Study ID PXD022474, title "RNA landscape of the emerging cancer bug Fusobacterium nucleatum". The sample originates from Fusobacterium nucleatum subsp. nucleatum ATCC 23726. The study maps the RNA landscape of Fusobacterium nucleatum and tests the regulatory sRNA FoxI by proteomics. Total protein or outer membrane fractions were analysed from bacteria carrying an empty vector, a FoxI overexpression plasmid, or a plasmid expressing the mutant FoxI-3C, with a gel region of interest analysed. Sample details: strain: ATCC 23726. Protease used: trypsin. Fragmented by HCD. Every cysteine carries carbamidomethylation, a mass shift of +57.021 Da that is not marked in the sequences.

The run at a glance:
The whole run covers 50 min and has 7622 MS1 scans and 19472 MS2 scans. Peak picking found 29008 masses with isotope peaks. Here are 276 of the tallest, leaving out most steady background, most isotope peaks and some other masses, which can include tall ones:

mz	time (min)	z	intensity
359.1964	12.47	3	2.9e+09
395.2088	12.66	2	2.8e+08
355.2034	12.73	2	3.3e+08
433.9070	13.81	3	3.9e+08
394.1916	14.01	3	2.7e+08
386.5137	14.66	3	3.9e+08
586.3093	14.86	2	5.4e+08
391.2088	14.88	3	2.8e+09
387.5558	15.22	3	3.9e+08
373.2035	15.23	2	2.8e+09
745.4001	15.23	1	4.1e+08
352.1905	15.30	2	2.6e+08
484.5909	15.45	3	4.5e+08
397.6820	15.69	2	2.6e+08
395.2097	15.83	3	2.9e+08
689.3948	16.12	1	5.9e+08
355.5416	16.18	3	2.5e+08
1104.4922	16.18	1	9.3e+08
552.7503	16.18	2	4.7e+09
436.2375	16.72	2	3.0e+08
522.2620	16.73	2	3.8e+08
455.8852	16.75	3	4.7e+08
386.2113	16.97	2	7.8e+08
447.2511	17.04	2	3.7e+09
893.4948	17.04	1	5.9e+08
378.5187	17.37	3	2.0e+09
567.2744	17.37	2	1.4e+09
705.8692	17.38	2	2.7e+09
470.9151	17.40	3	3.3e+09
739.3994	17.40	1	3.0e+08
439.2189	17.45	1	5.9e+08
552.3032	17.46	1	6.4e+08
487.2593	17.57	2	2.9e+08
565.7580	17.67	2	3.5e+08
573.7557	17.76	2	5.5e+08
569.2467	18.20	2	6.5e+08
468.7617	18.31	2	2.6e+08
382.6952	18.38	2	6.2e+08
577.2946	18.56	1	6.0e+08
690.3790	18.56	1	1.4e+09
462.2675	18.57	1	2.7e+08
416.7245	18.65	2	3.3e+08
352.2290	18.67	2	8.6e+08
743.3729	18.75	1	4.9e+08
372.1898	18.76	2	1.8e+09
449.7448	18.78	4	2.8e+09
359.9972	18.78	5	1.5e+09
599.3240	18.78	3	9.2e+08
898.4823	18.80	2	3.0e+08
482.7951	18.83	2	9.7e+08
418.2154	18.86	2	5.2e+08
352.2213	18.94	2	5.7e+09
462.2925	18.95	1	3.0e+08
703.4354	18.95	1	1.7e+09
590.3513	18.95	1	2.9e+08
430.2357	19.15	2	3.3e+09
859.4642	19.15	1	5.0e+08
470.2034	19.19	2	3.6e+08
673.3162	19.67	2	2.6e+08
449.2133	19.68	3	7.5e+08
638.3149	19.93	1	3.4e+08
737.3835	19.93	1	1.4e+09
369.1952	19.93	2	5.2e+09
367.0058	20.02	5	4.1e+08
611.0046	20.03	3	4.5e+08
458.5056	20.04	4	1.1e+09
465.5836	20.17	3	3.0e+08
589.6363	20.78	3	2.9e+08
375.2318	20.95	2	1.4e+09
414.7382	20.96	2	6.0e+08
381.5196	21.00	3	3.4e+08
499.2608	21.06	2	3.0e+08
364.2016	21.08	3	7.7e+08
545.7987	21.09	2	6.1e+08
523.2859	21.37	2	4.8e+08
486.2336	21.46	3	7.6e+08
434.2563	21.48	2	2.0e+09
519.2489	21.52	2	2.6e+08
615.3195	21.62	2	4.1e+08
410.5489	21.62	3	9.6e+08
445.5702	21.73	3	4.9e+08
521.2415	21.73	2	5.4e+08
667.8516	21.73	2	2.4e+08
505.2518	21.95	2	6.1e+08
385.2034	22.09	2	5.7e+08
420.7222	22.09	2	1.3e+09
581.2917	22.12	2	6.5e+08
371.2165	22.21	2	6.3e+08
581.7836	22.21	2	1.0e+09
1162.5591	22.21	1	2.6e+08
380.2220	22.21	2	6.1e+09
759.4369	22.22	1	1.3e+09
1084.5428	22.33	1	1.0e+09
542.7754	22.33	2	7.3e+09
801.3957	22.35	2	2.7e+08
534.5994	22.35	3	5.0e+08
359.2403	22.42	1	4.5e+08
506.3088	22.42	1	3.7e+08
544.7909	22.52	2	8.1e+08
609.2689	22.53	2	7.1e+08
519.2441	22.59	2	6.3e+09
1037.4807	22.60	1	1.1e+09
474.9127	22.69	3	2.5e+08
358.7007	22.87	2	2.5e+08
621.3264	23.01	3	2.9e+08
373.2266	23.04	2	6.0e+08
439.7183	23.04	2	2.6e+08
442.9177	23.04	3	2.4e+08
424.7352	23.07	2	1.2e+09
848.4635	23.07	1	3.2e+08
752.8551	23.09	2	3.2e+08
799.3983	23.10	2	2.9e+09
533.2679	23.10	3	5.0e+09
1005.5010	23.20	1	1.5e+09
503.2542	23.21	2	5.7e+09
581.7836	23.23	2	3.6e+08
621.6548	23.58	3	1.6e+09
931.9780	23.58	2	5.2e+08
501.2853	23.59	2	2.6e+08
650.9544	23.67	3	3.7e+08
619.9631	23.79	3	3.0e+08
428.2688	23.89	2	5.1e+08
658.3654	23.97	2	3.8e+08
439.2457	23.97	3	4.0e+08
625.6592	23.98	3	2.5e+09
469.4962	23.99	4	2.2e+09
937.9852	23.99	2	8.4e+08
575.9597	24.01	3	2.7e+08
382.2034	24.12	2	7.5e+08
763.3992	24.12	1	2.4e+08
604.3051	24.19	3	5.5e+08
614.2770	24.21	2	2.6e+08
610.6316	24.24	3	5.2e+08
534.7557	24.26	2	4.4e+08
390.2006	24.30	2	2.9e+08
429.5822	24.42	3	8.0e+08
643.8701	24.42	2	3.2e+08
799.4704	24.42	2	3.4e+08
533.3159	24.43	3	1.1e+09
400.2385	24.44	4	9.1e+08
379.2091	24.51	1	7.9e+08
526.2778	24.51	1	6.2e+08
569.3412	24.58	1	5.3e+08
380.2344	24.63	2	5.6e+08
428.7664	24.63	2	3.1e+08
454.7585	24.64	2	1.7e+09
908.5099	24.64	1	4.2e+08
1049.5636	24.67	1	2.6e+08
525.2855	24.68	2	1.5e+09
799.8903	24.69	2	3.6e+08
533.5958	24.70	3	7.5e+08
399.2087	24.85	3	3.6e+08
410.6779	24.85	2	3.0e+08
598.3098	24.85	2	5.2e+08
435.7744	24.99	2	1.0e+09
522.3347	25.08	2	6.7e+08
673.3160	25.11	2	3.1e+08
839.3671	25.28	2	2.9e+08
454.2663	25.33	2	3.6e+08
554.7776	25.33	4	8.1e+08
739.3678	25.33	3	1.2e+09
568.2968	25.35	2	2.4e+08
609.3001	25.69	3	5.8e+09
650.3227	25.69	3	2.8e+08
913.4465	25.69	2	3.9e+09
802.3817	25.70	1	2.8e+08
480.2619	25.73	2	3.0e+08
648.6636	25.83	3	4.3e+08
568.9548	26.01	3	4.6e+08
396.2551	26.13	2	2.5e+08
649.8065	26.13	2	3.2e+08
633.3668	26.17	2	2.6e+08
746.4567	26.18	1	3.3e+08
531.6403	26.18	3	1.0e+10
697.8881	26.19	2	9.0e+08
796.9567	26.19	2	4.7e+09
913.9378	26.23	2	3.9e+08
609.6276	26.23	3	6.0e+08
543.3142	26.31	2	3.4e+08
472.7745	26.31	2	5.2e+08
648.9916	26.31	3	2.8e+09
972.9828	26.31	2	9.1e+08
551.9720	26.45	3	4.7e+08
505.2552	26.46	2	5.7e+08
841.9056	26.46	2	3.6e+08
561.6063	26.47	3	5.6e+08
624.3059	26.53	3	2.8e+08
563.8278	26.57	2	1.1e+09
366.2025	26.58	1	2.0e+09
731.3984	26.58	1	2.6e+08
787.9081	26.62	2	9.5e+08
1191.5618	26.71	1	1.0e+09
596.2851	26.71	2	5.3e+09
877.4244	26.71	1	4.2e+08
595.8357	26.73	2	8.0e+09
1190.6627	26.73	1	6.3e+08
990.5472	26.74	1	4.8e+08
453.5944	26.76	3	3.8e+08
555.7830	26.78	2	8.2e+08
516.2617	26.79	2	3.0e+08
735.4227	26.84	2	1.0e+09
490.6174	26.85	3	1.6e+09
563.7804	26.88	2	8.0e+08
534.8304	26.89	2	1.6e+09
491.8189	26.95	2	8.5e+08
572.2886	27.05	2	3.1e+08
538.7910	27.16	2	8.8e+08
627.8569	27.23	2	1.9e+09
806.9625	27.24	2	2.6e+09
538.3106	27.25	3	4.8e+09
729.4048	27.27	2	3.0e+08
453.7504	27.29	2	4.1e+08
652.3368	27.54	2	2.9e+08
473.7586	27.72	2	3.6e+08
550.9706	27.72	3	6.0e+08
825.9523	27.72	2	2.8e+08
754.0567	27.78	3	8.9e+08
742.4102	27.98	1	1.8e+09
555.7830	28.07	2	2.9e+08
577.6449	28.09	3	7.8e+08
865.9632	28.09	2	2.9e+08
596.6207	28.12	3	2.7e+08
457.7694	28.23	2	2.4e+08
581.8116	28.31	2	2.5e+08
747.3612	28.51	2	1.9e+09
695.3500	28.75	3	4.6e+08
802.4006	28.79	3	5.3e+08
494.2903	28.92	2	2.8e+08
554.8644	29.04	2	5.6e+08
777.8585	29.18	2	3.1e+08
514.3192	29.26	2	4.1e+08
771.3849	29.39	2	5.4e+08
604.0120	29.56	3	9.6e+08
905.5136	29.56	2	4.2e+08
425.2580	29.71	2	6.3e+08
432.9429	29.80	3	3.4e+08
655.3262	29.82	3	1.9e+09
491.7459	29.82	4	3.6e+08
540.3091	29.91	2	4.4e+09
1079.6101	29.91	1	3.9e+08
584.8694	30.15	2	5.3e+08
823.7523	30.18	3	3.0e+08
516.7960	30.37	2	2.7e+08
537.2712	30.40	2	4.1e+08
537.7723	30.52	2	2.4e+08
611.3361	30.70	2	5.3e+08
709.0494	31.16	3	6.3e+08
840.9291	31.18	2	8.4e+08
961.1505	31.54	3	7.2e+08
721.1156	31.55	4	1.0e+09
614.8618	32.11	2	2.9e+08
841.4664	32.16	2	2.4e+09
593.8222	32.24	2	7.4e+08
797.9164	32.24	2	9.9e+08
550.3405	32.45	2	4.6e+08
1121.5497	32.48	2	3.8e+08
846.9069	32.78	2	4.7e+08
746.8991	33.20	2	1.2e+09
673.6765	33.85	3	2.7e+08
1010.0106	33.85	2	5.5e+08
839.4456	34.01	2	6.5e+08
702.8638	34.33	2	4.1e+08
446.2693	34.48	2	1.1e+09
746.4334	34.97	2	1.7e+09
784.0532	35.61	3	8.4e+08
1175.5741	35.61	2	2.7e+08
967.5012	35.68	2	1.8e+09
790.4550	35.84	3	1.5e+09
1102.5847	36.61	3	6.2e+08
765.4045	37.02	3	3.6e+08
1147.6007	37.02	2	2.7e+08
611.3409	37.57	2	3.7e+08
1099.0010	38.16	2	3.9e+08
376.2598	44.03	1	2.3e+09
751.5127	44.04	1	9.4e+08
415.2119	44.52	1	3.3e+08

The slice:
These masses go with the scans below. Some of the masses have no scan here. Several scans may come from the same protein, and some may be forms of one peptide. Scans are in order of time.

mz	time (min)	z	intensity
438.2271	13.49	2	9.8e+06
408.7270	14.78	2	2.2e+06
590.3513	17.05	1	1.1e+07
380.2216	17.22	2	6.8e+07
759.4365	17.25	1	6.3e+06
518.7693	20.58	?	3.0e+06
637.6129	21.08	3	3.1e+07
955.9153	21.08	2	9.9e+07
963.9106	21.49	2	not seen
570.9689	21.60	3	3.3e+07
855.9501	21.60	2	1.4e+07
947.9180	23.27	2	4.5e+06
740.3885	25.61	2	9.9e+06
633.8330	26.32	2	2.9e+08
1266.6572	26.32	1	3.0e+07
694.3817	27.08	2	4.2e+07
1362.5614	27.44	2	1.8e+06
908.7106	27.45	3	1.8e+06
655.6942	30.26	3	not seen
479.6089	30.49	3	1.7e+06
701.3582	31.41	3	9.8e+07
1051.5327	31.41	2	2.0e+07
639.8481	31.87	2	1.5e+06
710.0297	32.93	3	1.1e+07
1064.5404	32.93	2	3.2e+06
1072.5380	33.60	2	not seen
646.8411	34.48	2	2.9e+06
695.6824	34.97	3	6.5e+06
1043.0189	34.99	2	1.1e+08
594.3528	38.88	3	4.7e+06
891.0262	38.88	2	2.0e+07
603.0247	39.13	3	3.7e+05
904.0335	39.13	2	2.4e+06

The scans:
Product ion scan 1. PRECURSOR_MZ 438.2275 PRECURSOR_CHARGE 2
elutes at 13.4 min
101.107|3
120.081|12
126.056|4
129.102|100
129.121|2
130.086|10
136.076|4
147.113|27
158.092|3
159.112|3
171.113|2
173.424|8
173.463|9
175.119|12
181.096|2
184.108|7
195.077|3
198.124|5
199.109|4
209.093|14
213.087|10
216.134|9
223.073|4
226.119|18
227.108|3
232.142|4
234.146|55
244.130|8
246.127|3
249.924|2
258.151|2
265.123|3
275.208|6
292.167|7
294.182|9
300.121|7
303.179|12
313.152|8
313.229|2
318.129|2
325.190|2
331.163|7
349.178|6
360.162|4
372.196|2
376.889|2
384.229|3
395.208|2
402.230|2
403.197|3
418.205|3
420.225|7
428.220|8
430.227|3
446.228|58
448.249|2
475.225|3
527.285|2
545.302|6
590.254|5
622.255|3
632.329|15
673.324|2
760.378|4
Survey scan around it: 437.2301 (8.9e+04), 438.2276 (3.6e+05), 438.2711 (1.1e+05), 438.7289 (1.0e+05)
Putative peptide: DKSVPDSK 0.99
Protein: Protein RecA (recA, Q8RFY0)
Annotation: 129.102 y1-H2O, 446.228 y4, 234.146 y2, 147.113 y1, 226.119 b2-H2O, 632.329 y6, 213.087 int. PD, 130.086 y1-NH3, 216.134 a2, 313.152 b3-H2O, 428.220 y4-H2O, 244.130 b2, 300.121 int. PDS, 331.163 b3, 545.302 y5, 349.178 y3, 430.227 b4, 101.107 immonium K, 527.285 b5

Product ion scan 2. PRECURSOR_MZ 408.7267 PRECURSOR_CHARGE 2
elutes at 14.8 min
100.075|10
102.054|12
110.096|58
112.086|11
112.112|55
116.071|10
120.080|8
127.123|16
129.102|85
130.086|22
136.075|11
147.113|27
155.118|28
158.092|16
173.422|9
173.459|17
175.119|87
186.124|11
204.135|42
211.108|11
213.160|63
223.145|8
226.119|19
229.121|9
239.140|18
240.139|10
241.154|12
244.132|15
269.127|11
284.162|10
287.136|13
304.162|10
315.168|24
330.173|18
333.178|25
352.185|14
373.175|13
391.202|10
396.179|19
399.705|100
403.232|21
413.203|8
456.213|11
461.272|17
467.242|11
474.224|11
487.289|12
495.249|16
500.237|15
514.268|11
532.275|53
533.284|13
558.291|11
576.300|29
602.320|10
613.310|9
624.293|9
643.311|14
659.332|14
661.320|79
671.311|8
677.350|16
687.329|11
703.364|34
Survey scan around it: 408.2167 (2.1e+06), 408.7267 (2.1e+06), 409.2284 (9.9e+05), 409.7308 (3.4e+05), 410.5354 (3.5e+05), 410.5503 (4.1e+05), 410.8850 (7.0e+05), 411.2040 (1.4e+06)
Putative peptide: (+26)-ITDKEGK 0.70
Protein: Protein RecA (recA, Q8RFY0), if the peptide is right
Annotation: 129.102 y1-H2O, 213.160 a2, 112.112 a1, 204.135 y2, 576.300 y5, 147.113 y1, 333.178 y3, 315.168 y3-H2O, 130.086 y1-NH3, 330.173 y6-H2O^2, 461.272 y4, 677.350 y6, 659.332 y6-H2O, 373.175 int. DKE, 241.154 b2, 102.054 immonium E, 186.124 y2-H2O, 558.291 y5-H2O, 613.310 b5, 223.145 b2-H2O

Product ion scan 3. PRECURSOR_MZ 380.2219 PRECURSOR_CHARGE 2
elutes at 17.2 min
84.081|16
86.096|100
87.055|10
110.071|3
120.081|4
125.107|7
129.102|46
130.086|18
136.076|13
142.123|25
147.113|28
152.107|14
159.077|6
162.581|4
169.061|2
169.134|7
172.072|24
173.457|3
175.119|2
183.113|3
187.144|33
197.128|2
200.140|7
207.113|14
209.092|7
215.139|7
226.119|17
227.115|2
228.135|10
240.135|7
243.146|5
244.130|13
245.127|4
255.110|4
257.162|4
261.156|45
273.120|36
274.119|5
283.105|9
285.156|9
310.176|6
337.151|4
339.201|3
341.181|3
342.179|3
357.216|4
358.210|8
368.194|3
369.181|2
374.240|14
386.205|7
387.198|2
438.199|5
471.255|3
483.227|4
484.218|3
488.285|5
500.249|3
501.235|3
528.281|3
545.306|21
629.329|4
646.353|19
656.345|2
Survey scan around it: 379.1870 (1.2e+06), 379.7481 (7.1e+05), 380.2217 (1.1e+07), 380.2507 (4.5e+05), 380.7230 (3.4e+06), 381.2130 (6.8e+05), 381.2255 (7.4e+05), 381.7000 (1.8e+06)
Putative peptide: LTGNLNK 0.99
Protein: Protein RecA (recA, Q8RFY0)
Annotation: 86.096 immonium L/I, 129.102 y1-H2O, 261.156 y2, 273.120 int. TGN, 187.144 a2, 147.113 y1, 172.072 int. GN, 545.306 y5, 646.353 y6, 130.086 y1-NH3, 84.081 immonium K-NH3, 374.240 y3, 244.130 y2-NH3, 87.055 immonium N, 228.135 int. NL, 285.156 int. GNL, 358.210 a4, 215.139 b2, 386.205 b4, 200.140 int. NL-CO, 159.077 int. TG, 243.146 y2-H2O, 488.285 y4, 357.216 y3-NH3, 255.110 int. TGN-H2O, 629.329 y6-NH3, 528.281 y5-NH3, 471.255 y4-NH3, 368.194 b4-H2O, 342.179 int. NLN, 369.181 b4-NH3, 197.128 b2-H2O

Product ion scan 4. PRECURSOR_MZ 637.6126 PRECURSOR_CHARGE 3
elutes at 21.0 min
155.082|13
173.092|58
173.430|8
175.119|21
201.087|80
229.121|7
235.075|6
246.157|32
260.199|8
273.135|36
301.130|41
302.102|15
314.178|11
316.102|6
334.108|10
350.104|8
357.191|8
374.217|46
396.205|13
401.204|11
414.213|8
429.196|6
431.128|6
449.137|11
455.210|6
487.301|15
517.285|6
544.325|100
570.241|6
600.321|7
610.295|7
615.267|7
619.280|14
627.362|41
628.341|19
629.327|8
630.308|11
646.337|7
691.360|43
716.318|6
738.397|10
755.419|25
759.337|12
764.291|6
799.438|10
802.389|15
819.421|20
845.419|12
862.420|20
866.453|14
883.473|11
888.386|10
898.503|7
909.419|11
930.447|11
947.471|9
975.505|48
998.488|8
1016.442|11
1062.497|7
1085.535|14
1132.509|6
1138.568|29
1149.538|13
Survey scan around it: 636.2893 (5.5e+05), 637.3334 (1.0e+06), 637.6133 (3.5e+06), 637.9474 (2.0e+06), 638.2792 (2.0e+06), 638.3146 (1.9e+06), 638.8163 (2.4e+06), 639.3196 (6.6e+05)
Putative peptide: AEIDGEM(ox)SDQQM(ox)GLQAR 0.99
Protein: Protein RecA (recA, Q8RFY0)
Annotation: 544.325 y5, 201.087 b2, 173.092 a2, 374.217 y3, 691.360 y6, 627.362 y6-CH4SO, 246.157 y2, 755.419 y7-CH4SO, 175.119 y1, 819.421 y7, 487.301 y4, 802.389 y7-NH3, 302.102 int. DGE, 1085.535 y10-CH4SO, 1149.538 y10, 883.473 y8-CH4SO, 449.137 int. DGEM(ox), 930.447 y8-NH3, 401.204 a4, 334.108 int. GEM(ox), 947.471 y8, 350.104 int. M(ox)SD, 357.191 y3-NH3, 229.121 int. ID, 1062.497 y9, 615.267 b6, 1132.509 y10-NH3, 429.196 b4, 235.075 int. M(ox)S
Another precursor seems to contribute: HYITDEEQLK/2 at m/z 638.31, with 260.199 y2, 301.130 b2, 414.213 b3, 759.337 b6, 862.420 y7, 975.505 y8, 1016.442 b8, 1138.568 y9

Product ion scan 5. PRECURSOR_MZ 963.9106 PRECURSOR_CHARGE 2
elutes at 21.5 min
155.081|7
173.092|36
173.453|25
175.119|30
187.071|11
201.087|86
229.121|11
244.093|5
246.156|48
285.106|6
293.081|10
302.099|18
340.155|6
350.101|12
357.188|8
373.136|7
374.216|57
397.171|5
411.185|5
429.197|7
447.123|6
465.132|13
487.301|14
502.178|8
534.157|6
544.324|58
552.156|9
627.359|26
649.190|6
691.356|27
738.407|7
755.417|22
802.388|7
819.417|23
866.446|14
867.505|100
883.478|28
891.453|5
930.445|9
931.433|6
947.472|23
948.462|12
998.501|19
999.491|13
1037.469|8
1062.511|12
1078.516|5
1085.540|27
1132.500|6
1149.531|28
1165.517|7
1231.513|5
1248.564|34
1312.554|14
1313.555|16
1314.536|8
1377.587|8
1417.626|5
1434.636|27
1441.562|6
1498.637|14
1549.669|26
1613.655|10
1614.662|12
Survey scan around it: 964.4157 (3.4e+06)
Against scan 4, the neutral mass is about 15.99 Da heavier. Recurring here: that scan's y3, y4, y5, y6, y7, y8, y9 and y10.
Putative peptide: AEIDGEM(diox)SDQQM(ox)GLQAR 0.90
Protein: Protein RecA (recA, Q8RFY0)
Annotation: 201.087 b2, 544.324 y5, 374.216 y3, 246.156 y2, 173.092 a2, 1248.564 y11-CH4SO, 175.119 y1, 883.478 y8-CH4SO, 1149.531 y10, 1434.636 y13-CH4SO, 1085.540 y10-CH4SO, 691.356 y6, 627.359 y6-CH4SO, 819.417 y7, 947.472 y8, 755.417 y7-CH4SO, 998.501 y9-CH4SO, 302.099 int. DGE, 1313.555 y11 isotope, 487.301 y4, 1498.637 y13, 1312.554 y11, 465.132 int. DGEM(diox), 350.101 int. GEM(diox), 1062.511 y9, 1614.662 y14 isotope, 187.071 int. GE, 229.121 int. ID, 1613.655 y14, 293.081 int. EM(diox), 930.445 y8-NH3, 357.188 y3-NH3, 802.388 y7-NH3, 429.197 b4, 1132.500 y10-NH3, 244.093 int. DQ, 411.185 b4-H2O

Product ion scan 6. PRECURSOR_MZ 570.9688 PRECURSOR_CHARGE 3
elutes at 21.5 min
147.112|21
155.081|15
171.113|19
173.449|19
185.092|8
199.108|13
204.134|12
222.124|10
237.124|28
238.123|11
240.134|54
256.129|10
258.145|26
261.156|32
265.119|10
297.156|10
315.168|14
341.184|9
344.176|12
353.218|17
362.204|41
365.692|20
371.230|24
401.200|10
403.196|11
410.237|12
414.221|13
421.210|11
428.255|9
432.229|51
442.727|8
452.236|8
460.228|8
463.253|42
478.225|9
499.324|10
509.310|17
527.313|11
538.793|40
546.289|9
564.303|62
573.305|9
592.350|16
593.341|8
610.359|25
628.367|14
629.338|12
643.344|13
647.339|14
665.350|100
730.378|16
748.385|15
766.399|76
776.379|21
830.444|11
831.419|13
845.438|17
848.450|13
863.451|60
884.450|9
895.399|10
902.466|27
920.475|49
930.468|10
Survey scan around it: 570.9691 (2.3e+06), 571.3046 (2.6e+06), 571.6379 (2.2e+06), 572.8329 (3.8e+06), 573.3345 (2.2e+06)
Putative peptide: EKIGVTYGPTTTTTGGK 0.99
Protein: Protein RecA (recA, Q8RFY0)
Annotation: 665.350 y7, 766.399 y8, 564.303 y6, 863.451 y9, 240.134 b2-H2O, 432.229 y9^2, 920.475 y10, 463.253 y5, 362.204 y4, 261.156 y3, 237.124 int. TY-CO, 902.466 y10-H2O, 258.145 b2, 610.359 b6-H2O, 371.230 b3, 147.112 y1, 171.113 int. IG, 353.218 b3-H2O, 509.310 b5-H2O, 845.438 y9-H2O, 748.385 y8-H2O, 155.081 int. GP, 628.367 b6, 647.339 y7-H2O, 831.419 b8-NH3, 848.450 b8, 199.108 int. PT, 204.134 y2, 410.237 b4-H2O, 830.444 b8-H2O, 527.313 b5, 421.210 int. GVTY, 499.324 a5, 265.119 int. TY, 256.129 int. GPT, 546.289 y6-H2O, 428.255 b4

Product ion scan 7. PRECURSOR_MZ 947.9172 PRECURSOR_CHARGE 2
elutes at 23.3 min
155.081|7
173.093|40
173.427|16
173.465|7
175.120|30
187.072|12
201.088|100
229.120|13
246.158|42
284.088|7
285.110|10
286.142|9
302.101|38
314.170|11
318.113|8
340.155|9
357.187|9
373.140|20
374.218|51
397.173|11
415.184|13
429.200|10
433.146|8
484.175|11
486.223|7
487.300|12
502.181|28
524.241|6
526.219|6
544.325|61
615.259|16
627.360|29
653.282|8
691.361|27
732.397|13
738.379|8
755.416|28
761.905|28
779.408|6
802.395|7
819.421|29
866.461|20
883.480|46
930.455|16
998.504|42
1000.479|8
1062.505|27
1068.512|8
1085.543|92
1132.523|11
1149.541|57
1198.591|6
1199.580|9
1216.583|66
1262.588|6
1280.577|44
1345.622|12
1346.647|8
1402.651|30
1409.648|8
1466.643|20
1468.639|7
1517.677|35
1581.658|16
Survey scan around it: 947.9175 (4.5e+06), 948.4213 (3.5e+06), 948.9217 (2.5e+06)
Relative to scan 4, this peptide measures about 16.00 Da lighter. The peaks in common include that scan's y2, y3, y4, y5, y6, y7, y9 and y10.
Putative peptide: AEIDGEMSDQQM(ox)GLQAR 0.99
Protein: Protein RecA (recA, Q8RFY0)
Annotation: 201.088 b2, 1085.543 y10-CH4SO, 1216.583 y11-CH4SO, 544.325 y5, 1149.541 y10, 374.218 y3, 883.480 y8-CH4SO, 1280.577 y11, 998.504 y9-CH4SO, 246.158 y2, 173.093 a2, 302.101 int. DGE, 1517.677 y14-CH4SO, 175.120 y1, 1402.651 y13-CH4SO, 819.421 y7, 627.360 y6-CH4SO, 755.416 y7-CH4SO, 691.361 y6, 1062.505 y9, 1466.643 y13, 1581.658 y14, 615.259 b6, 930.455 y8-NH3, 415.184 int. EIDG, 229.120 int. ID, 187.072 int. GE, 487.300 y4, 1345.622 y12-CH4SO, 1132.523 y10-NH3, 314.170 b3, 429.200 b4, 286.142 int. IDG, 357.187 y3-NH3, 318.113 int. GEM, 802.395 y7-NH3, 486.223 b5, 284.088 int. DGE-H2O

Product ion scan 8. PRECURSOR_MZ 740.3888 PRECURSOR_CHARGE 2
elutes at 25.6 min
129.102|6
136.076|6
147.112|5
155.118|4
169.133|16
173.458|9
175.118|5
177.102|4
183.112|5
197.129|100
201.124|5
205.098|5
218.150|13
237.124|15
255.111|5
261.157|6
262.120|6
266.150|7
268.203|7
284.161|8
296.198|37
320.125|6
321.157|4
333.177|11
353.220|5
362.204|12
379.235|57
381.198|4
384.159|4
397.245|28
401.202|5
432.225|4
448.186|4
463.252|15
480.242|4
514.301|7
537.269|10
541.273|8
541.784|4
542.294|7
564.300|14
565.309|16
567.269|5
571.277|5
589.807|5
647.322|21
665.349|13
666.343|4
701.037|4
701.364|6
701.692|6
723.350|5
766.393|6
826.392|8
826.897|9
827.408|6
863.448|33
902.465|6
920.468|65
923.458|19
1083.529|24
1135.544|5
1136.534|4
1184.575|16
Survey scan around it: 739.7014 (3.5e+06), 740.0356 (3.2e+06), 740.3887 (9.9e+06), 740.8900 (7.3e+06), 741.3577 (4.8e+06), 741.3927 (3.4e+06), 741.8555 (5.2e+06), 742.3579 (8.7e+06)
Against scan 6, the neutral mass is about 231.12 Da lighter. The peaks in common include that scan's y4, y5, y6, y7, y8, y9, y9^2 and y10. Shifted by that mass: that scan's b4 to 197.129 (b2 here), b5 to 296.198 (b3 here), b6 to 397.245 (b4 here).
Putative peptide: (+26)-IGVTYGPTTTTTGGK 0.90
Protein: Protein RecA (recA, Q8RFY0)
Annotation: 197.129 b2, 920.468 y10, 379.235 b4-H2O, 296.198 b3, 863.448 y9, 397.245 b4, 1083.529 y11, 169.133 a2, 1184.575 y12, 463.252 y5, 564.300 y6, 665.349 y7, 362.204 y4, 333.177 y7^2, 268.203 a3, 542.294 b5-H2O, 766.393 y8, 129.102 y1-H2O, 261.157 y3, 136.076 immonium Y, 902.465 y10-H2O, 201.124 int. VT, 401.202 int. PTTT, 183.112 int. VT-H2O, 147.112 y1, 432.225 y9^2

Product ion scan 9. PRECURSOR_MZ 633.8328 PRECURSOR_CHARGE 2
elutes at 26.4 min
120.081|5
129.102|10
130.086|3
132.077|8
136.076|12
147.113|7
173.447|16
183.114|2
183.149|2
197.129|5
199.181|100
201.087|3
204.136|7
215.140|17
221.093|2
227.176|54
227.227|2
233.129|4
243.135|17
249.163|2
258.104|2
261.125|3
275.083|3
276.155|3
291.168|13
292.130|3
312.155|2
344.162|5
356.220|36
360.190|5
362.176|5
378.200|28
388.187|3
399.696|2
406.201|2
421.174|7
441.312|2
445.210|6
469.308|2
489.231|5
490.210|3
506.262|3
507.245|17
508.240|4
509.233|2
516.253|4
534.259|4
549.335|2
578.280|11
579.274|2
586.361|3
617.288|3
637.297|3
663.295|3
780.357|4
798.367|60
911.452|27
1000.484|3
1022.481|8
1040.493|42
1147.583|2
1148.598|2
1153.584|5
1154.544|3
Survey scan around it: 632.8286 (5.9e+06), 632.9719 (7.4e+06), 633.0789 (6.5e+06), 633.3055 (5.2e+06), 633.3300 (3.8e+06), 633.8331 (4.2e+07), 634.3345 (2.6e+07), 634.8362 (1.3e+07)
Putative peptide: IIEIYGAESSGK 0.99
Protein: Protein RecA (recA, Q8RFY0)
Annotation: 199.181 a2, 798.367 y8, 227.176 b2, 1040.493 y10, 356.220 b3, 378.200 y4, 911.452 y9, 215.140 int. IE-CO, 243.135 int. IE, 507.245 y5, 291.168 y3, 136.076 immonium Y, 578.280 y6, 129.102 y1-H2O, 1022.481 y10-H2O, 204.136 y2, 421.174 int. YGAE, 147.113 y1, 489.231 y5-H2O, 1153.584 y11, 360.190 y4-H2O, 780.357 y8-H2O, 292.130 int. YGA, 617.288 y7-H2O, 388.187 int. EIY-H2O, 130.086 y1-NH3, 201.087 int. AE, 221.093 int. YG, 441.312 a4, 406.201 int. EIY, 469.308 b4

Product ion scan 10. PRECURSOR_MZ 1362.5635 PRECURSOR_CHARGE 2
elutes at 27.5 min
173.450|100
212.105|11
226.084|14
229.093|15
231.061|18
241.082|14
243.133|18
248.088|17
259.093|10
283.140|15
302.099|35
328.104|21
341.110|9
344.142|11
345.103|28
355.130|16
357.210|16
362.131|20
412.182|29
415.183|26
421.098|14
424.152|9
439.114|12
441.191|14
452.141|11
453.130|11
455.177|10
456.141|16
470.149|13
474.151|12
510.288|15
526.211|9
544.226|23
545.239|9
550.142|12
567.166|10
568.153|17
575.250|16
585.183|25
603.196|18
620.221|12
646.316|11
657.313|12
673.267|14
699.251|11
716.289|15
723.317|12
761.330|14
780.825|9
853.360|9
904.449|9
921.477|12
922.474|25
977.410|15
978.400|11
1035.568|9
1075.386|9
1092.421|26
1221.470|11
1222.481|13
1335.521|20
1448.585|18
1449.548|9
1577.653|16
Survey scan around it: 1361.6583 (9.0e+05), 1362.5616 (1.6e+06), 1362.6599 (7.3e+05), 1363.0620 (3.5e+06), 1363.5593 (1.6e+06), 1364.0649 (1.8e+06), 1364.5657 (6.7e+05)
Putative peptide: KEVSSDDTDDENLEIDDAIEENND 0.99
Protein: a variant or close relative of Protein RecA (recA, Q8RFY0)
Annotation: 302.099 int. DDA, 345.103 y3-NH3, 1092.421 b10, 415.183 int. IDDA, 1335.521 b12, 362.131 y3, 603.196 y5-NH3, 231.061 y2-NH3, 1448.585 b13, 248.088 y2, 1577.653 b14, 357.210 b3, 716.289 b13-NH3^2, 977.410 b9, 761.330 b7, 1222.481 b11 isotope, 620.221 y5, 474.151 y4-NH3, 646.316 b6, 1221.470 b11, 1075.386 b10-NH3, 780.825 b14-NH3^2

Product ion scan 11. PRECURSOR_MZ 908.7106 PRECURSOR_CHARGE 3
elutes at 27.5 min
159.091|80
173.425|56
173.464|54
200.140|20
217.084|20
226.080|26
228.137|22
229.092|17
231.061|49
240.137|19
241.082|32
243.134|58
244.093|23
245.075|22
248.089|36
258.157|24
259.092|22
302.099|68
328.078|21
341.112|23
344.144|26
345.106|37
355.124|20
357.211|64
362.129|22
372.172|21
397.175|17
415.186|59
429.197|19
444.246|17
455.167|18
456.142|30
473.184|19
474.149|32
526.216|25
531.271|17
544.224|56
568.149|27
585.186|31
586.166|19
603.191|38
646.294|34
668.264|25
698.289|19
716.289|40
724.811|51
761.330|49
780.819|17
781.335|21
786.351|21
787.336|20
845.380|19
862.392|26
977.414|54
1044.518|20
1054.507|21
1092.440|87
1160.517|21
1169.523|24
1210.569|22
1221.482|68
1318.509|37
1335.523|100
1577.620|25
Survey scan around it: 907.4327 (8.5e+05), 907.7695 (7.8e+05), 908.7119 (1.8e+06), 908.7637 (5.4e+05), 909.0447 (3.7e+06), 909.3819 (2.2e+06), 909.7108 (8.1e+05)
The same neutral mass as scan 10, at another charge and at about the same time. Shared peaks include that scan's b7, b9, b10, b11, b12, b14, y2 and y3.
Putative peptide: KEVSSDDTDDENLEIDDAIEENND 0.99
Protein: a variant or close relative of Protein RecA (recA, Q8RFY0)
Annotation: 1335.523 b12, 1092.440 b10, 1221.482 b11, 302.099 int. DDA, 357.211 b3, 415.186 int. IDDA, 243.134 int. LE, 977.414 b9, 724.811 b13^2, 231.061 y2-NH3, 761.330 b7, 716.289 b13-NH3^2, 603.191 y5-NH3, 1318.509 b12-NH3, 345.106 y3-NH3, 248.089 y2, 646.294 b6, 241.082 int. EE-H2O, 474.149 y4-NH3, 862.392 b8, 344.144 int. IDD, 226.080 int. EN-H2O, 668.264 b12^2, 1577.620 b14, 244.093 int. EN, 362.129 y3, 259.092 int. EE, 217.084 int. DT, 429.197 int. DAIE, 240.137 b2-H2O, 531.271 b5, 780.819 b14-NH3^2, 229.092 int. NN, 444.246 b4

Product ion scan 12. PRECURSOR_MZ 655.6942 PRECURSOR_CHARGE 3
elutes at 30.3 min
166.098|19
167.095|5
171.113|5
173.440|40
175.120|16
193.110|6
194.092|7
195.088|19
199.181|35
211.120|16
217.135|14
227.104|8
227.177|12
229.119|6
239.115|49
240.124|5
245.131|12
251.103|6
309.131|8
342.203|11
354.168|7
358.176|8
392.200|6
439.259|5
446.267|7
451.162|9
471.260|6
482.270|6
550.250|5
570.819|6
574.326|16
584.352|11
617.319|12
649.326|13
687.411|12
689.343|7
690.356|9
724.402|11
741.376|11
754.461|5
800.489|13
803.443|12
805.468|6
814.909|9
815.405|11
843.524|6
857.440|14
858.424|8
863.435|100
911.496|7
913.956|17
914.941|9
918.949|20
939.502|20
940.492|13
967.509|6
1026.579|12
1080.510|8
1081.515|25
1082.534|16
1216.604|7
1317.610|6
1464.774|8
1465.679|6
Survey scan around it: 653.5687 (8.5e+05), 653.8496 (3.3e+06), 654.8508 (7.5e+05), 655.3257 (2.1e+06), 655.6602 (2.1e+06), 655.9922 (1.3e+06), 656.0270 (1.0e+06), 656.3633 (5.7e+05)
Putative peptide: no peptide assigned

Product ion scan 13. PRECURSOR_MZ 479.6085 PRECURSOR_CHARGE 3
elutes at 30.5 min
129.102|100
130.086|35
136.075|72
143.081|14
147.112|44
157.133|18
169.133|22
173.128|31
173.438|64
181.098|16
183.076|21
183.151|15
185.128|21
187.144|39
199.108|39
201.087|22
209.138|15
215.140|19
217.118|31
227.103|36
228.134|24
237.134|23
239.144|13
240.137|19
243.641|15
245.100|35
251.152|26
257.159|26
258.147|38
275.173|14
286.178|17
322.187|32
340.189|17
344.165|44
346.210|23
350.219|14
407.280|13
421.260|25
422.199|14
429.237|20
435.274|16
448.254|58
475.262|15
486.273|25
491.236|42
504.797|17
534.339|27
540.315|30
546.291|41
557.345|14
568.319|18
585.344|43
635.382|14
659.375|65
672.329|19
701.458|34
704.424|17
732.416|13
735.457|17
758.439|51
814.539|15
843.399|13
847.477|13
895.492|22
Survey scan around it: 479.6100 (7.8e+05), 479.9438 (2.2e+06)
Putative peptide: (ac)-TTLALHVIAEAQK 0.90
Protein: Protein RecA (recA, Q8RFY0)
Annotation: 129.102 y1-H2O, 659.375 y6, 448.254 y8^2, 758.439 y7, 147.112 y1, 546.291 y5, 258.147 y2-NH3, 227.103 b2-H2O, 130.086 y1-NH3, 322.187 int. ALH, 217.118 a2, 540.315 y10^2, 257.159 y2-H2O, 346.210 y3, 895.492 y8, 429.237 b4, 286.178 int. TLA, 504.797 y9^2, 340.189 b6^2, 435.274 int. LALH, 350.219 int. LHV, 275.173 y2

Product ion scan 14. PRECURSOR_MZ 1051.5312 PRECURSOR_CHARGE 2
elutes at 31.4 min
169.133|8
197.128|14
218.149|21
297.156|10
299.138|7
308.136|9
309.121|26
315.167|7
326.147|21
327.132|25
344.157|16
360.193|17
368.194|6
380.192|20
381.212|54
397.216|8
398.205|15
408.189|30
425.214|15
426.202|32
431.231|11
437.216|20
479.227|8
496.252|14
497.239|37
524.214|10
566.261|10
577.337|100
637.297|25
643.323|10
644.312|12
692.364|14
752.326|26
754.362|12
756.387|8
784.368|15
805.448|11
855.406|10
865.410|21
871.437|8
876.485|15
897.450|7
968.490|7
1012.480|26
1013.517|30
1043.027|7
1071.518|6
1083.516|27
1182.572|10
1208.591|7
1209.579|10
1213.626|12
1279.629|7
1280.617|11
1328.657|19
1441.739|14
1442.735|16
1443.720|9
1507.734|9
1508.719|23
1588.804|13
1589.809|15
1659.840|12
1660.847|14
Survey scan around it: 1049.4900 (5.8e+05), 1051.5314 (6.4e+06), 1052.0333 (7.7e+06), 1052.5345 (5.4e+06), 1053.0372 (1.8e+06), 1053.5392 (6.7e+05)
Putative peptide: QGGTVAFIDAEHALDPVYAK 0.99
Protein: Protein RecA (recA, Q8RFY0)
Annotation: 577.337 y5, 381.212 y3, 497.239 b6-NH3, 426.202 b5-NH3, 327.132 b4-NH3, 1508.719 b15-NH3, 326.147 b4-H2O, 218.149 y2, 437.216 int. HALD, 1328.657 y12, 360.193 int. PVY, 1442.735 y13 isotope, 344.157 b4, 425.214 b5-H2O, 876.485 y8, 1589.809 y14 isotope, 1441.739 y13, 1660.847 y15 isotope, 197.128 int. PV, 496.252 b6-H2O, 692.364 y6, 1588.804 y14, 644.312 b7-NH3, 1659.840 y15, 1213.626 y11, 754.362 b15-H2O^2, 431.231 int. PVYA, 805.448 y7, 643.323 b7-H2O, 1507.734 b15-H2O, 169.133 int. PV-CO, 871.437 b9-H2O, 1043.027 precursor-NH3^2, 315.167 int. GGTV, 1071.518 b11-H2O

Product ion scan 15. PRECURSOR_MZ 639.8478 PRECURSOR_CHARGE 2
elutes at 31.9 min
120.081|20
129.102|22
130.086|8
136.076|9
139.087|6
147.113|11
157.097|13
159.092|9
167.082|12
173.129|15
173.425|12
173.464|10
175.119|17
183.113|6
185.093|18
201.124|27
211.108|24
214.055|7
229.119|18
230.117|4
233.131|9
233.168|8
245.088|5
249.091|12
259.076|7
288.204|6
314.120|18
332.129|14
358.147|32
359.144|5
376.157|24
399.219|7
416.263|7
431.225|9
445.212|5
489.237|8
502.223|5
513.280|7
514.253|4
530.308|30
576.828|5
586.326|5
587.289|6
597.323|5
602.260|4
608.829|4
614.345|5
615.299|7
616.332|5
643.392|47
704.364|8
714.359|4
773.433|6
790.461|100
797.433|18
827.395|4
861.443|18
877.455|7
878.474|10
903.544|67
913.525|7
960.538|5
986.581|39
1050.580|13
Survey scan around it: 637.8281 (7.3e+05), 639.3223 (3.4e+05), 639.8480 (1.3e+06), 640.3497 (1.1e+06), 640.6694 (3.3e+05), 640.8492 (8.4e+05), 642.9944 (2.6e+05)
Putative peptide: (+26)-TTM(ox)IFINQIR 0.85
Protein: Protein RecA (recA, Q8RFY0)
Annotation: 790.461 y6, 903.544 y7, 643.392 y5, 986.581 y8-CH4SO, 358.147 b3-H2O, 530.308 y4, 201.124 a2, 211.108 b2-H2O, 376.157 b3, 120.081 immonium F, 229.119 b2, 175.119 y1, 1050.580 y8, 249.091 int. TM(ox), 489.237 b4, 513.280 y4-NH3, 416.263 y3, 288.204 y2, 773.433 y6-NH3

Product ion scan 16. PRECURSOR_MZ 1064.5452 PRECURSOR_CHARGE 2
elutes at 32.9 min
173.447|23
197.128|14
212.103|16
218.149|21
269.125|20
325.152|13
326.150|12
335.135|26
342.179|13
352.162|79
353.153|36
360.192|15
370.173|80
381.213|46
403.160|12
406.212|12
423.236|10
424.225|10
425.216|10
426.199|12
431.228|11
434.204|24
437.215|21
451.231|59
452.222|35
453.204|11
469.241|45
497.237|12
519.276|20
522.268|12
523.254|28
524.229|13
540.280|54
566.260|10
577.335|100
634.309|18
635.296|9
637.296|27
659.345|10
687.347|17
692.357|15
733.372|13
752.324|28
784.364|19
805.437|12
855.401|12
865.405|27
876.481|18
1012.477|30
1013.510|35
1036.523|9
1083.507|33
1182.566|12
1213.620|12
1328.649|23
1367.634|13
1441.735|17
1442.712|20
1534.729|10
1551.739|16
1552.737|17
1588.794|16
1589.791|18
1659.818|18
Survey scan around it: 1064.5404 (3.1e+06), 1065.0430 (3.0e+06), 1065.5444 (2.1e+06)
Against scan 14, the neutral mass is about 26.03 Da heavier. Shared peaks include scan 14's y6, y7, y8, y11, y12, y13, y14 and y15.
Putative peptide: (+26)-QGGTVAFIDAEHALDPVYAK 0.90
Protein: Protein RecA (recA, Q8RFY0)
Annotation: 577.335 y5, 370.173 b4, 352.162 b4-H2O, 451.231 b5-H2O, 540.280 b6, 381.213 y3, 469.241 b5, 523.254 b6-NH3, 1328.649 y12, 218.149 y2, 437.215 int. HALD, 269.125 b3, 876.481 y8, 1659.818 y15, 1589.791 y14 isotope, 1552.737 b15 isotope, 687.347 b7, 1441.735 y13, 1551.739 b15, 1588.794 y14, 212.103 b2, 692.357 y6, 360.192 int. PVY, 197.128 int. PV, 342.179 a4, 1213.620 y11, 522.268 b6-H2O, 805.437 y7, 431.228 int. PVYA, 1534.729 b15-NH3

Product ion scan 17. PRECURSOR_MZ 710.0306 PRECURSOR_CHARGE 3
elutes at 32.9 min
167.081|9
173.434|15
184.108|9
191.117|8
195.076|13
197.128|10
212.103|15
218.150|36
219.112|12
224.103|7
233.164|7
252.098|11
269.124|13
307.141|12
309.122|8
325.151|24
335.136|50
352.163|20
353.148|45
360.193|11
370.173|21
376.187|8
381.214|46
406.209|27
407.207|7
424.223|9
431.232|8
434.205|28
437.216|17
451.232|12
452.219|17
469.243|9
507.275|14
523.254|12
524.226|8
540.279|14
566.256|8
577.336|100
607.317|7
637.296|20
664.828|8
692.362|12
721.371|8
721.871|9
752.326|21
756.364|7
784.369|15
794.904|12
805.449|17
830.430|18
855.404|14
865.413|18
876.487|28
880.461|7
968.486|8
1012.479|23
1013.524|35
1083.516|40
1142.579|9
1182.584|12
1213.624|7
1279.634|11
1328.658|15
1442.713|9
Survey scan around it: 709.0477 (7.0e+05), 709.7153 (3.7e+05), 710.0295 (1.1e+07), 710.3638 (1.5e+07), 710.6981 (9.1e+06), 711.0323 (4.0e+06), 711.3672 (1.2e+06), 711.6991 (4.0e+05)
Same neutral mass as scan 16, at another charge and at about the same time. Shared peaks include scan 16's y2, y3, y5, y6, y7, y8, y11 and y12.
Putative peptide: (+26)-QGGTVAFIDAEHALDPVYAK 0.85
Protein: Protein RecA (recA, Q8RFY0)
Annotation: 577.336 y5, 381.214 y3, 353.148 b4-NH3, 218.150 y2, 876.487 y8, 370.173 b4, 352.163 b4-H2O, 830.430 y15^2, 437.216 int. HALD, 805.449 y7, 452.219 b5-NH3, 1328.658 y12, 212.103 b2, 540.279 b6, 507.275 y9^2, 269.124 b3, 195.076 b2-NH3, 451.232 b5-H2O, 219.112 int. AF, 523.254 b6-NH3, 794.904 y14^2, 692.362 y6, 360.193 int. PVY, 252.098 b3-NH3, 197.128 int. PV, 469.243 b5, 184.108 a2, 1142.579 y10, 721.871 y13^2 isotope, 664.828 y12^2, 721.371 y13^2, 191.117 int. AF-CO, 431.232 int. PVYA, 968.486 b10-H2O, 376.187 int. FID, 607.317 y11^2, 1213.624 y11

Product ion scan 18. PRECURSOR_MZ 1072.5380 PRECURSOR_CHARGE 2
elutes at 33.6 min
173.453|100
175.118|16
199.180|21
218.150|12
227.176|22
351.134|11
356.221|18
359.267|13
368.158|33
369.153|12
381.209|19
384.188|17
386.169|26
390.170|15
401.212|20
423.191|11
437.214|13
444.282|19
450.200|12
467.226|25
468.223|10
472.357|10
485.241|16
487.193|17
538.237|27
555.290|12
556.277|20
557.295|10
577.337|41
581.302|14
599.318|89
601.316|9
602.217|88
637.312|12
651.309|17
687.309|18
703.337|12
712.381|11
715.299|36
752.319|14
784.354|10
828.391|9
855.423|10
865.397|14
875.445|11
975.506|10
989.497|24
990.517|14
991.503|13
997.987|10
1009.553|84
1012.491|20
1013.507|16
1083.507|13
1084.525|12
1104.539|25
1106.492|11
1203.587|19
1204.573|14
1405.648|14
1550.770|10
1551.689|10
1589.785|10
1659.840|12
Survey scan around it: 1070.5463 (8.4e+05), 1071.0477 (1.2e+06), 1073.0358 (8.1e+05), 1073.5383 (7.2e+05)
Putative peptide: (ac)-QGGTVAFIDAEHALDPVYAK 0.40
Protein: Protein RecA (recA, Q8RFY0), if the peptide is right
Annotation: 577.337 y5, 368.158 b4-H2O, 386.169 b4, 467.226 b5-H2O, 556.277 b6, 381.209 y3, 485.241 b5, 703.337 b7, 218.150 y2, 1659.840 y15

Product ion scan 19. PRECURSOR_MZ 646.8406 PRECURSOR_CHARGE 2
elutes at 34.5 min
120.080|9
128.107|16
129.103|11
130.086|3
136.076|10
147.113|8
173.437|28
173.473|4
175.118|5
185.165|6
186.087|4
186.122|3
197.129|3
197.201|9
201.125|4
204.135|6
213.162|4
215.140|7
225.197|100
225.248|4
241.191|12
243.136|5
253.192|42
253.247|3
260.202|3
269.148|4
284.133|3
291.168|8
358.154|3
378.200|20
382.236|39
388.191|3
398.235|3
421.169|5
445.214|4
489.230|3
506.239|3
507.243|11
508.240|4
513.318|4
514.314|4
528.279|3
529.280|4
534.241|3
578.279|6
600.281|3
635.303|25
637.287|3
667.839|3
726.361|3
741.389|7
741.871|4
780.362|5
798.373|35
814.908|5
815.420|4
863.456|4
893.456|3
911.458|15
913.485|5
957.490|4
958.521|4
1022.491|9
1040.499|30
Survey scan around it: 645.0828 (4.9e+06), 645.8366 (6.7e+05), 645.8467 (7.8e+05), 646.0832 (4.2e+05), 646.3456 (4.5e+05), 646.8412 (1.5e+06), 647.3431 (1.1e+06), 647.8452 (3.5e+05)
Compared with scan 9, the neutral mass is about 26.02 Da heavier. Recurring here: scan 9's y2, y3, y4, y5, y6, y8, y9 and y10. Shifted by that mass: scan 9's b2 to 253.192, b3 to 382.236.
Putative peptide: (+26)-IIEIYGAESSGK 0.85
Protein: Protein RecA (recA, Q8RFY0)
Annotation: 225.197 a2, 253.192 b2, 382.236 b3, 798.373 y8, 1040.499 y10, 635.303 y7, 378.200 y4, 911.458 y9, 129.103 y1-H2O, 507.243 y5, 136.076 immonium Y, 1022.491 y10-H2O, 147.113 y1, 291.168 y3, 215.140 int. IE-CO, 204.135 y2, 578.279 y6, 243.136 int. IE, 780.362 y8-H2O, 489.230 y5-H2O, 130.086 y1-NH3

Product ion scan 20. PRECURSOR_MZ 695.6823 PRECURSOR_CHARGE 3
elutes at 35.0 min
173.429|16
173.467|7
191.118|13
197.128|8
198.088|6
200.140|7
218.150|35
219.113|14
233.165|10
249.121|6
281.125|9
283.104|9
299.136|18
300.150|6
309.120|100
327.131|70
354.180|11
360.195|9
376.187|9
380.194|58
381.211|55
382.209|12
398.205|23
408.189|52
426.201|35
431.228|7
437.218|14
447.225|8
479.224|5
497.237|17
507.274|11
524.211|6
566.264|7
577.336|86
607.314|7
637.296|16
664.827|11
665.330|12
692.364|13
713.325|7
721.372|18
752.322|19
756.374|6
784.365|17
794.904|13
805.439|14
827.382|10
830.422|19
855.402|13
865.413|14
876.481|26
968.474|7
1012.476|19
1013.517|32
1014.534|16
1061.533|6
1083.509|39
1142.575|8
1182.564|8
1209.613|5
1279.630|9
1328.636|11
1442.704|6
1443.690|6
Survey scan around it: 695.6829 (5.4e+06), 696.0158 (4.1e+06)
Against scan 14, the neutral mass is about 17.02 Da lighter. Shared peaks include scan 14's y2, y3, y5, y6, y7, y8 and y12. Moved by the same mass: scan 14's b4 to 327.131.
Putative peptide: (pyro)-QGGTVAFIDAEHALDPVYAK 0.99
Protein: Protein RecA (recA, Q8RFY0)
Annotation: 309.120 b4-H2O, 577.336 y5, 327.131 b4, 381.211 y3, 408.189 b5-H2O, 426.201 b5, 218.150 y2, 876.481 y8, 398.205 a5, 830.422 y15^2, 299.136 a4, 721.372 y13^2, 497.237 b6, 219.113 int. AF, 805.439 y7, 191.118 int. AF-CO, 794.904 y14^2, 855.402 b9-NH3, 692.364 y6, 665.330 y12^2 isotope, 507.274 y9^2, 1328.636 y12, 664.827 y12^2, 376.187 int. FID, 360.195 int. PVY, 197.128 int. PV, 447.225 int. AFID, 1142.575 y10, 431.228 int. PVYA, 607.314 y11^2, 200.140 y2-H2O, 198.088 a3, 479.224 b6-H2O

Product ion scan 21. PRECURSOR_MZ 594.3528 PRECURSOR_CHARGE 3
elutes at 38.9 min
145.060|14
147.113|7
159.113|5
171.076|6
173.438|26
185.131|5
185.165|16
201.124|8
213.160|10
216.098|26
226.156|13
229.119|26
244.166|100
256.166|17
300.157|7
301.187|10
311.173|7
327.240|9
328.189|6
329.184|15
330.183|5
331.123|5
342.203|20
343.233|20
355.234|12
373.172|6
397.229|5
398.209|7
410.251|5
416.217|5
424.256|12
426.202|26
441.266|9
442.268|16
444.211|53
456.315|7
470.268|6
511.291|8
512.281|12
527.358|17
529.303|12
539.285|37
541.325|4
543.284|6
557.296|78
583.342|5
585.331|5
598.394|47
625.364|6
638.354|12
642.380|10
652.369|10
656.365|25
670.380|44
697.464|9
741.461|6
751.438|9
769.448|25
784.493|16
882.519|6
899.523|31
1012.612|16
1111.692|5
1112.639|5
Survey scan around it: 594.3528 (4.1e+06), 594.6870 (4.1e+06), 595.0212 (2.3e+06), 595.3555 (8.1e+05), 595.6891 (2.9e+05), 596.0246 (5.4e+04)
Putative peptide: SGAIDLIVIDSVAALVPK 0.99
Protein: Protein RecA (recA, Q8RFY0)
Annotation: 244.166 y2, 557.296 b6, 444.211 b5, 598.394 y6, 670.380 b7, 539.285 b6-H2O, 899.523 y9, 426.202 b5-H2O, 229.119 int. ID, 216.098 b3, 769.448 b8, 343.233 y3, 342.203 int. IDL, 527.358 y5, 256.166 int. AAL, 784.493 y8, 185.165 int. IV-CO, 1012.612 y10, 329.184 b4, 145.060 b2, 226.156 y2-H2O, 529.303 a6, 355.234 int. VAAL, 301.187 a4, 642.380 a7, 652.369 b7-H2O, 213.160 int. IV, 751.438 b8-H2O, 441.266 y9-H2O^2, 697.464 y7, 201.124 int. ID-CO, 456.315 y4, 147.113 y1, 311.173 b4-H2O, 300.157 int. AID, 328.189 int. VID, 373.172 int. DSVA, 416.217 a5, 185.131 int. AI

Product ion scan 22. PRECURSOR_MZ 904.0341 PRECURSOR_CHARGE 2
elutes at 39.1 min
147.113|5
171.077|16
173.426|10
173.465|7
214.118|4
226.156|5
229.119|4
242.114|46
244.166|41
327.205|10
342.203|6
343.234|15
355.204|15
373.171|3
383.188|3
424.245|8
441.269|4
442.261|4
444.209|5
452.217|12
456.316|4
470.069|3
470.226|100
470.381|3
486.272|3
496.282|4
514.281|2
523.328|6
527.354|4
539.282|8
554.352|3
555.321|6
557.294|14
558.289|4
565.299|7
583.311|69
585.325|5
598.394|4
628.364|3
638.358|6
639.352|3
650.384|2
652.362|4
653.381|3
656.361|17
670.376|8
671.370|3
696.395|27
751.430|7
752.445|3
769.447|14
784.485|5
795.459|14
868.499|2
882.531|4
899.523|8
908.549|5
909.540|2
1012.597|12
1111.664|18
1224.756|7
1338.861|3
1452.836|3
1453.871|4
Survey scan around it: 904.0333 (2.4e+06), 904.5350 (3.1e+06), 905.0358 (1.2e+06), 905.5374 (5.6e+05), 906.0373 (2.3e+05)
Relative to scan 21, the neutral mass is about 26.02 Da heavier. The peaks in common include that scan's y2, y3, y4, y5, y6, y8, y9 and y10. Shifted by that mass: that scan's b2 to 171.077, b3 to 242.114, b4 to 355.204, b5 to 470.226, b6 to 583.311.
Putative peptide: (+26)-SGAIDLIVIDSVAALVPK 0.90
Protein: Protein RecA (recA, Q8RFY0)
Annotation: 470.226 b5, 583.311 b6, 242.114 b3, 244.166 y2, 696.395 b7, 1111.664 y11, 171.077 b2, 355.204 b4, 343.234 y3, 795.459 b8, 1012.597 y10, 452.217 b5-H2O, 327.205 a4, 899.523 y9, 1224.756 y12, 565.299 b6-H2O, 342.203 int. IDL, 147.113 y1, 784.485 y8, 908.549 b9, 226.156 y2-H2O, 214.118 a3, 441.269 int. DLIV, 229.119 int. ID, 598.394 y6, 527.354 y5, 456.316 y4, 373.171 int. DSVA

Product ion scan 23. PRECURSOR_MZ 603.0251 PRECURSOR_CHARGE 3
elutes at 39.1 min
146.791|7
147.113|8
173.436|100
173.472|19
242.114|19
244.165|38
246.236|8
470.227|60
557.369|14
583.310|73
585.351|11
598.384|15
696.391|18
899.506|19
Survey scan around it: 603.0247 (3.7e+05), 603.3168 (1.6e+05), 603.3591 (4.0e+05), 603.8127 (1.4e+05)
Putative peptide: (+26)-SGAIDLIVIDSVAALVPK 0.40
Protein: Protein RecA (recA, Q8RFY0), if the peptide is right
Annotation: 583.310 b6, 470.227 b5, 244.165 y2, 899.506 y9, 242.114 b3, 696.391 b7, 598.384 y6, 147.113 y1

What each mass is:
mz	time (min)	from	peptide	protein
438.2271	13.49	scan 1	DKSVPDSK	recA
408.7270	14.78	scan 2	(+26)-ITDKEGK (uncertain)	recA, if the peptide is right
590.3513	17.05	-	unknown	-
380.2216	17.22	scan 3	LTGNLNK	recA
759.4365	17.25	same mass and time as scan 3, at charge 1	LTGNLNK	recA
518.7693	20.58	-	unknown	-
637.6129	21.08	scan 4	AEIDGEM(ox)SDQQM(ox)GLQAR	recA
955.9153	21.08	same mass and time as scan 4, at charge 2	AEIDGEM(ox)SDQQM(ox)GLQAR	recA
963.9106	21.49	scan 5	AEIDGEM(diox)SDQQM(ox)GLQAR	recA
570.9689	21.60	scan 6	EKIGVTYGPTTTTTGGK	recA
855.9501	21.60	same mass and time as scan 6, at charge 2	EKIGVTYGPTTTTTGGK	recA
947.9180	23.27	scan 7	AEIDGEMSDQQM(ox)GLQAR	recA
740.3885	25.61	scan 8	(+26)-IGVTYGPTTTTTGGK	recA
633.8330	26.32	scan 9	IIEIYGAESSGK	recA
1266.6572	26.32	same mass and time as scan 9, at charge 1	IIEIYGAESSGK	recA
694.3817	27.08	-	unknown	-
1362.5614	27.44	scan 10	KEVSSDDTDDENLEIDDAIEENND	a variant or close relative of recA
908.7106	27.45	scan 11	KEVSSDDTDDENLEIDDAIEENND	a variant or close relative of recA
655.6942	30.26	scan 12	unknown	-
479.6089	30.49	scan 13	(ac)-TTLALHVIAEAQK	recA
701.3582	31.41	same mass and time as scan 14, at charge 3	QGGTVAFIDAEHALDPVYAK	recA
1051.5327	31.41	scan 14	QGGTVAFIDAEHALDPVYAK	recA
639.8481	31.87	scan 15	(+26)-TTM(ox)IFINQIR	recA
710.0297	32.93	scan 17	(+26)-QGGTVAFIDAEHALDPVYAK	recA
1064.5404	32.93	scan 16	(+26)-QGGTVAFIDAEHALDPVYAK	recA
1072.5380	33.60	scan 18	(ac)-QGGTVAFIDAEHALDPVYAK (only a guess)	recA, if the peptide is right
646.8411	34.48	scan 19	(+26)-IIEIYGAESSGK	recA
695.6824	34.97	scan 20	(pyro)-QGGTVAFIDAEHALDPVYAK	recA
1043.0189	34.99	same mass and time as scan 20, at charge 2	(pyro)-QGGTVAFIDAEHALDPVYAK	recA
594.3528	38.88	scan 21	SGAIDLIVIDSVAALVPK	recA
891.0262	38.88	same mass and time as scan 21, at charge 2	SGAIDLIVIDSVAALVPK	recA
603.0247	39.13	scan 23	(+26)-SGAIDLIVIDSVAALVPK (only a guess)	recA, if the peptide is right
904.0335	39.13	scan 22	(+26)-SGAIDLIVIDSVAALVPK	recA

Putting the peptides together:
- Scans 1, 3, 4, 5, 6, 7, 8, 9, 10, 11, 13, 14, 15, 16, 17, 19, 20, 21 and 22: 11 peptides of Protein RecA (recA, Q8RFY0) or of its close relatives. Scans 2, 18 and 23 may belong here too.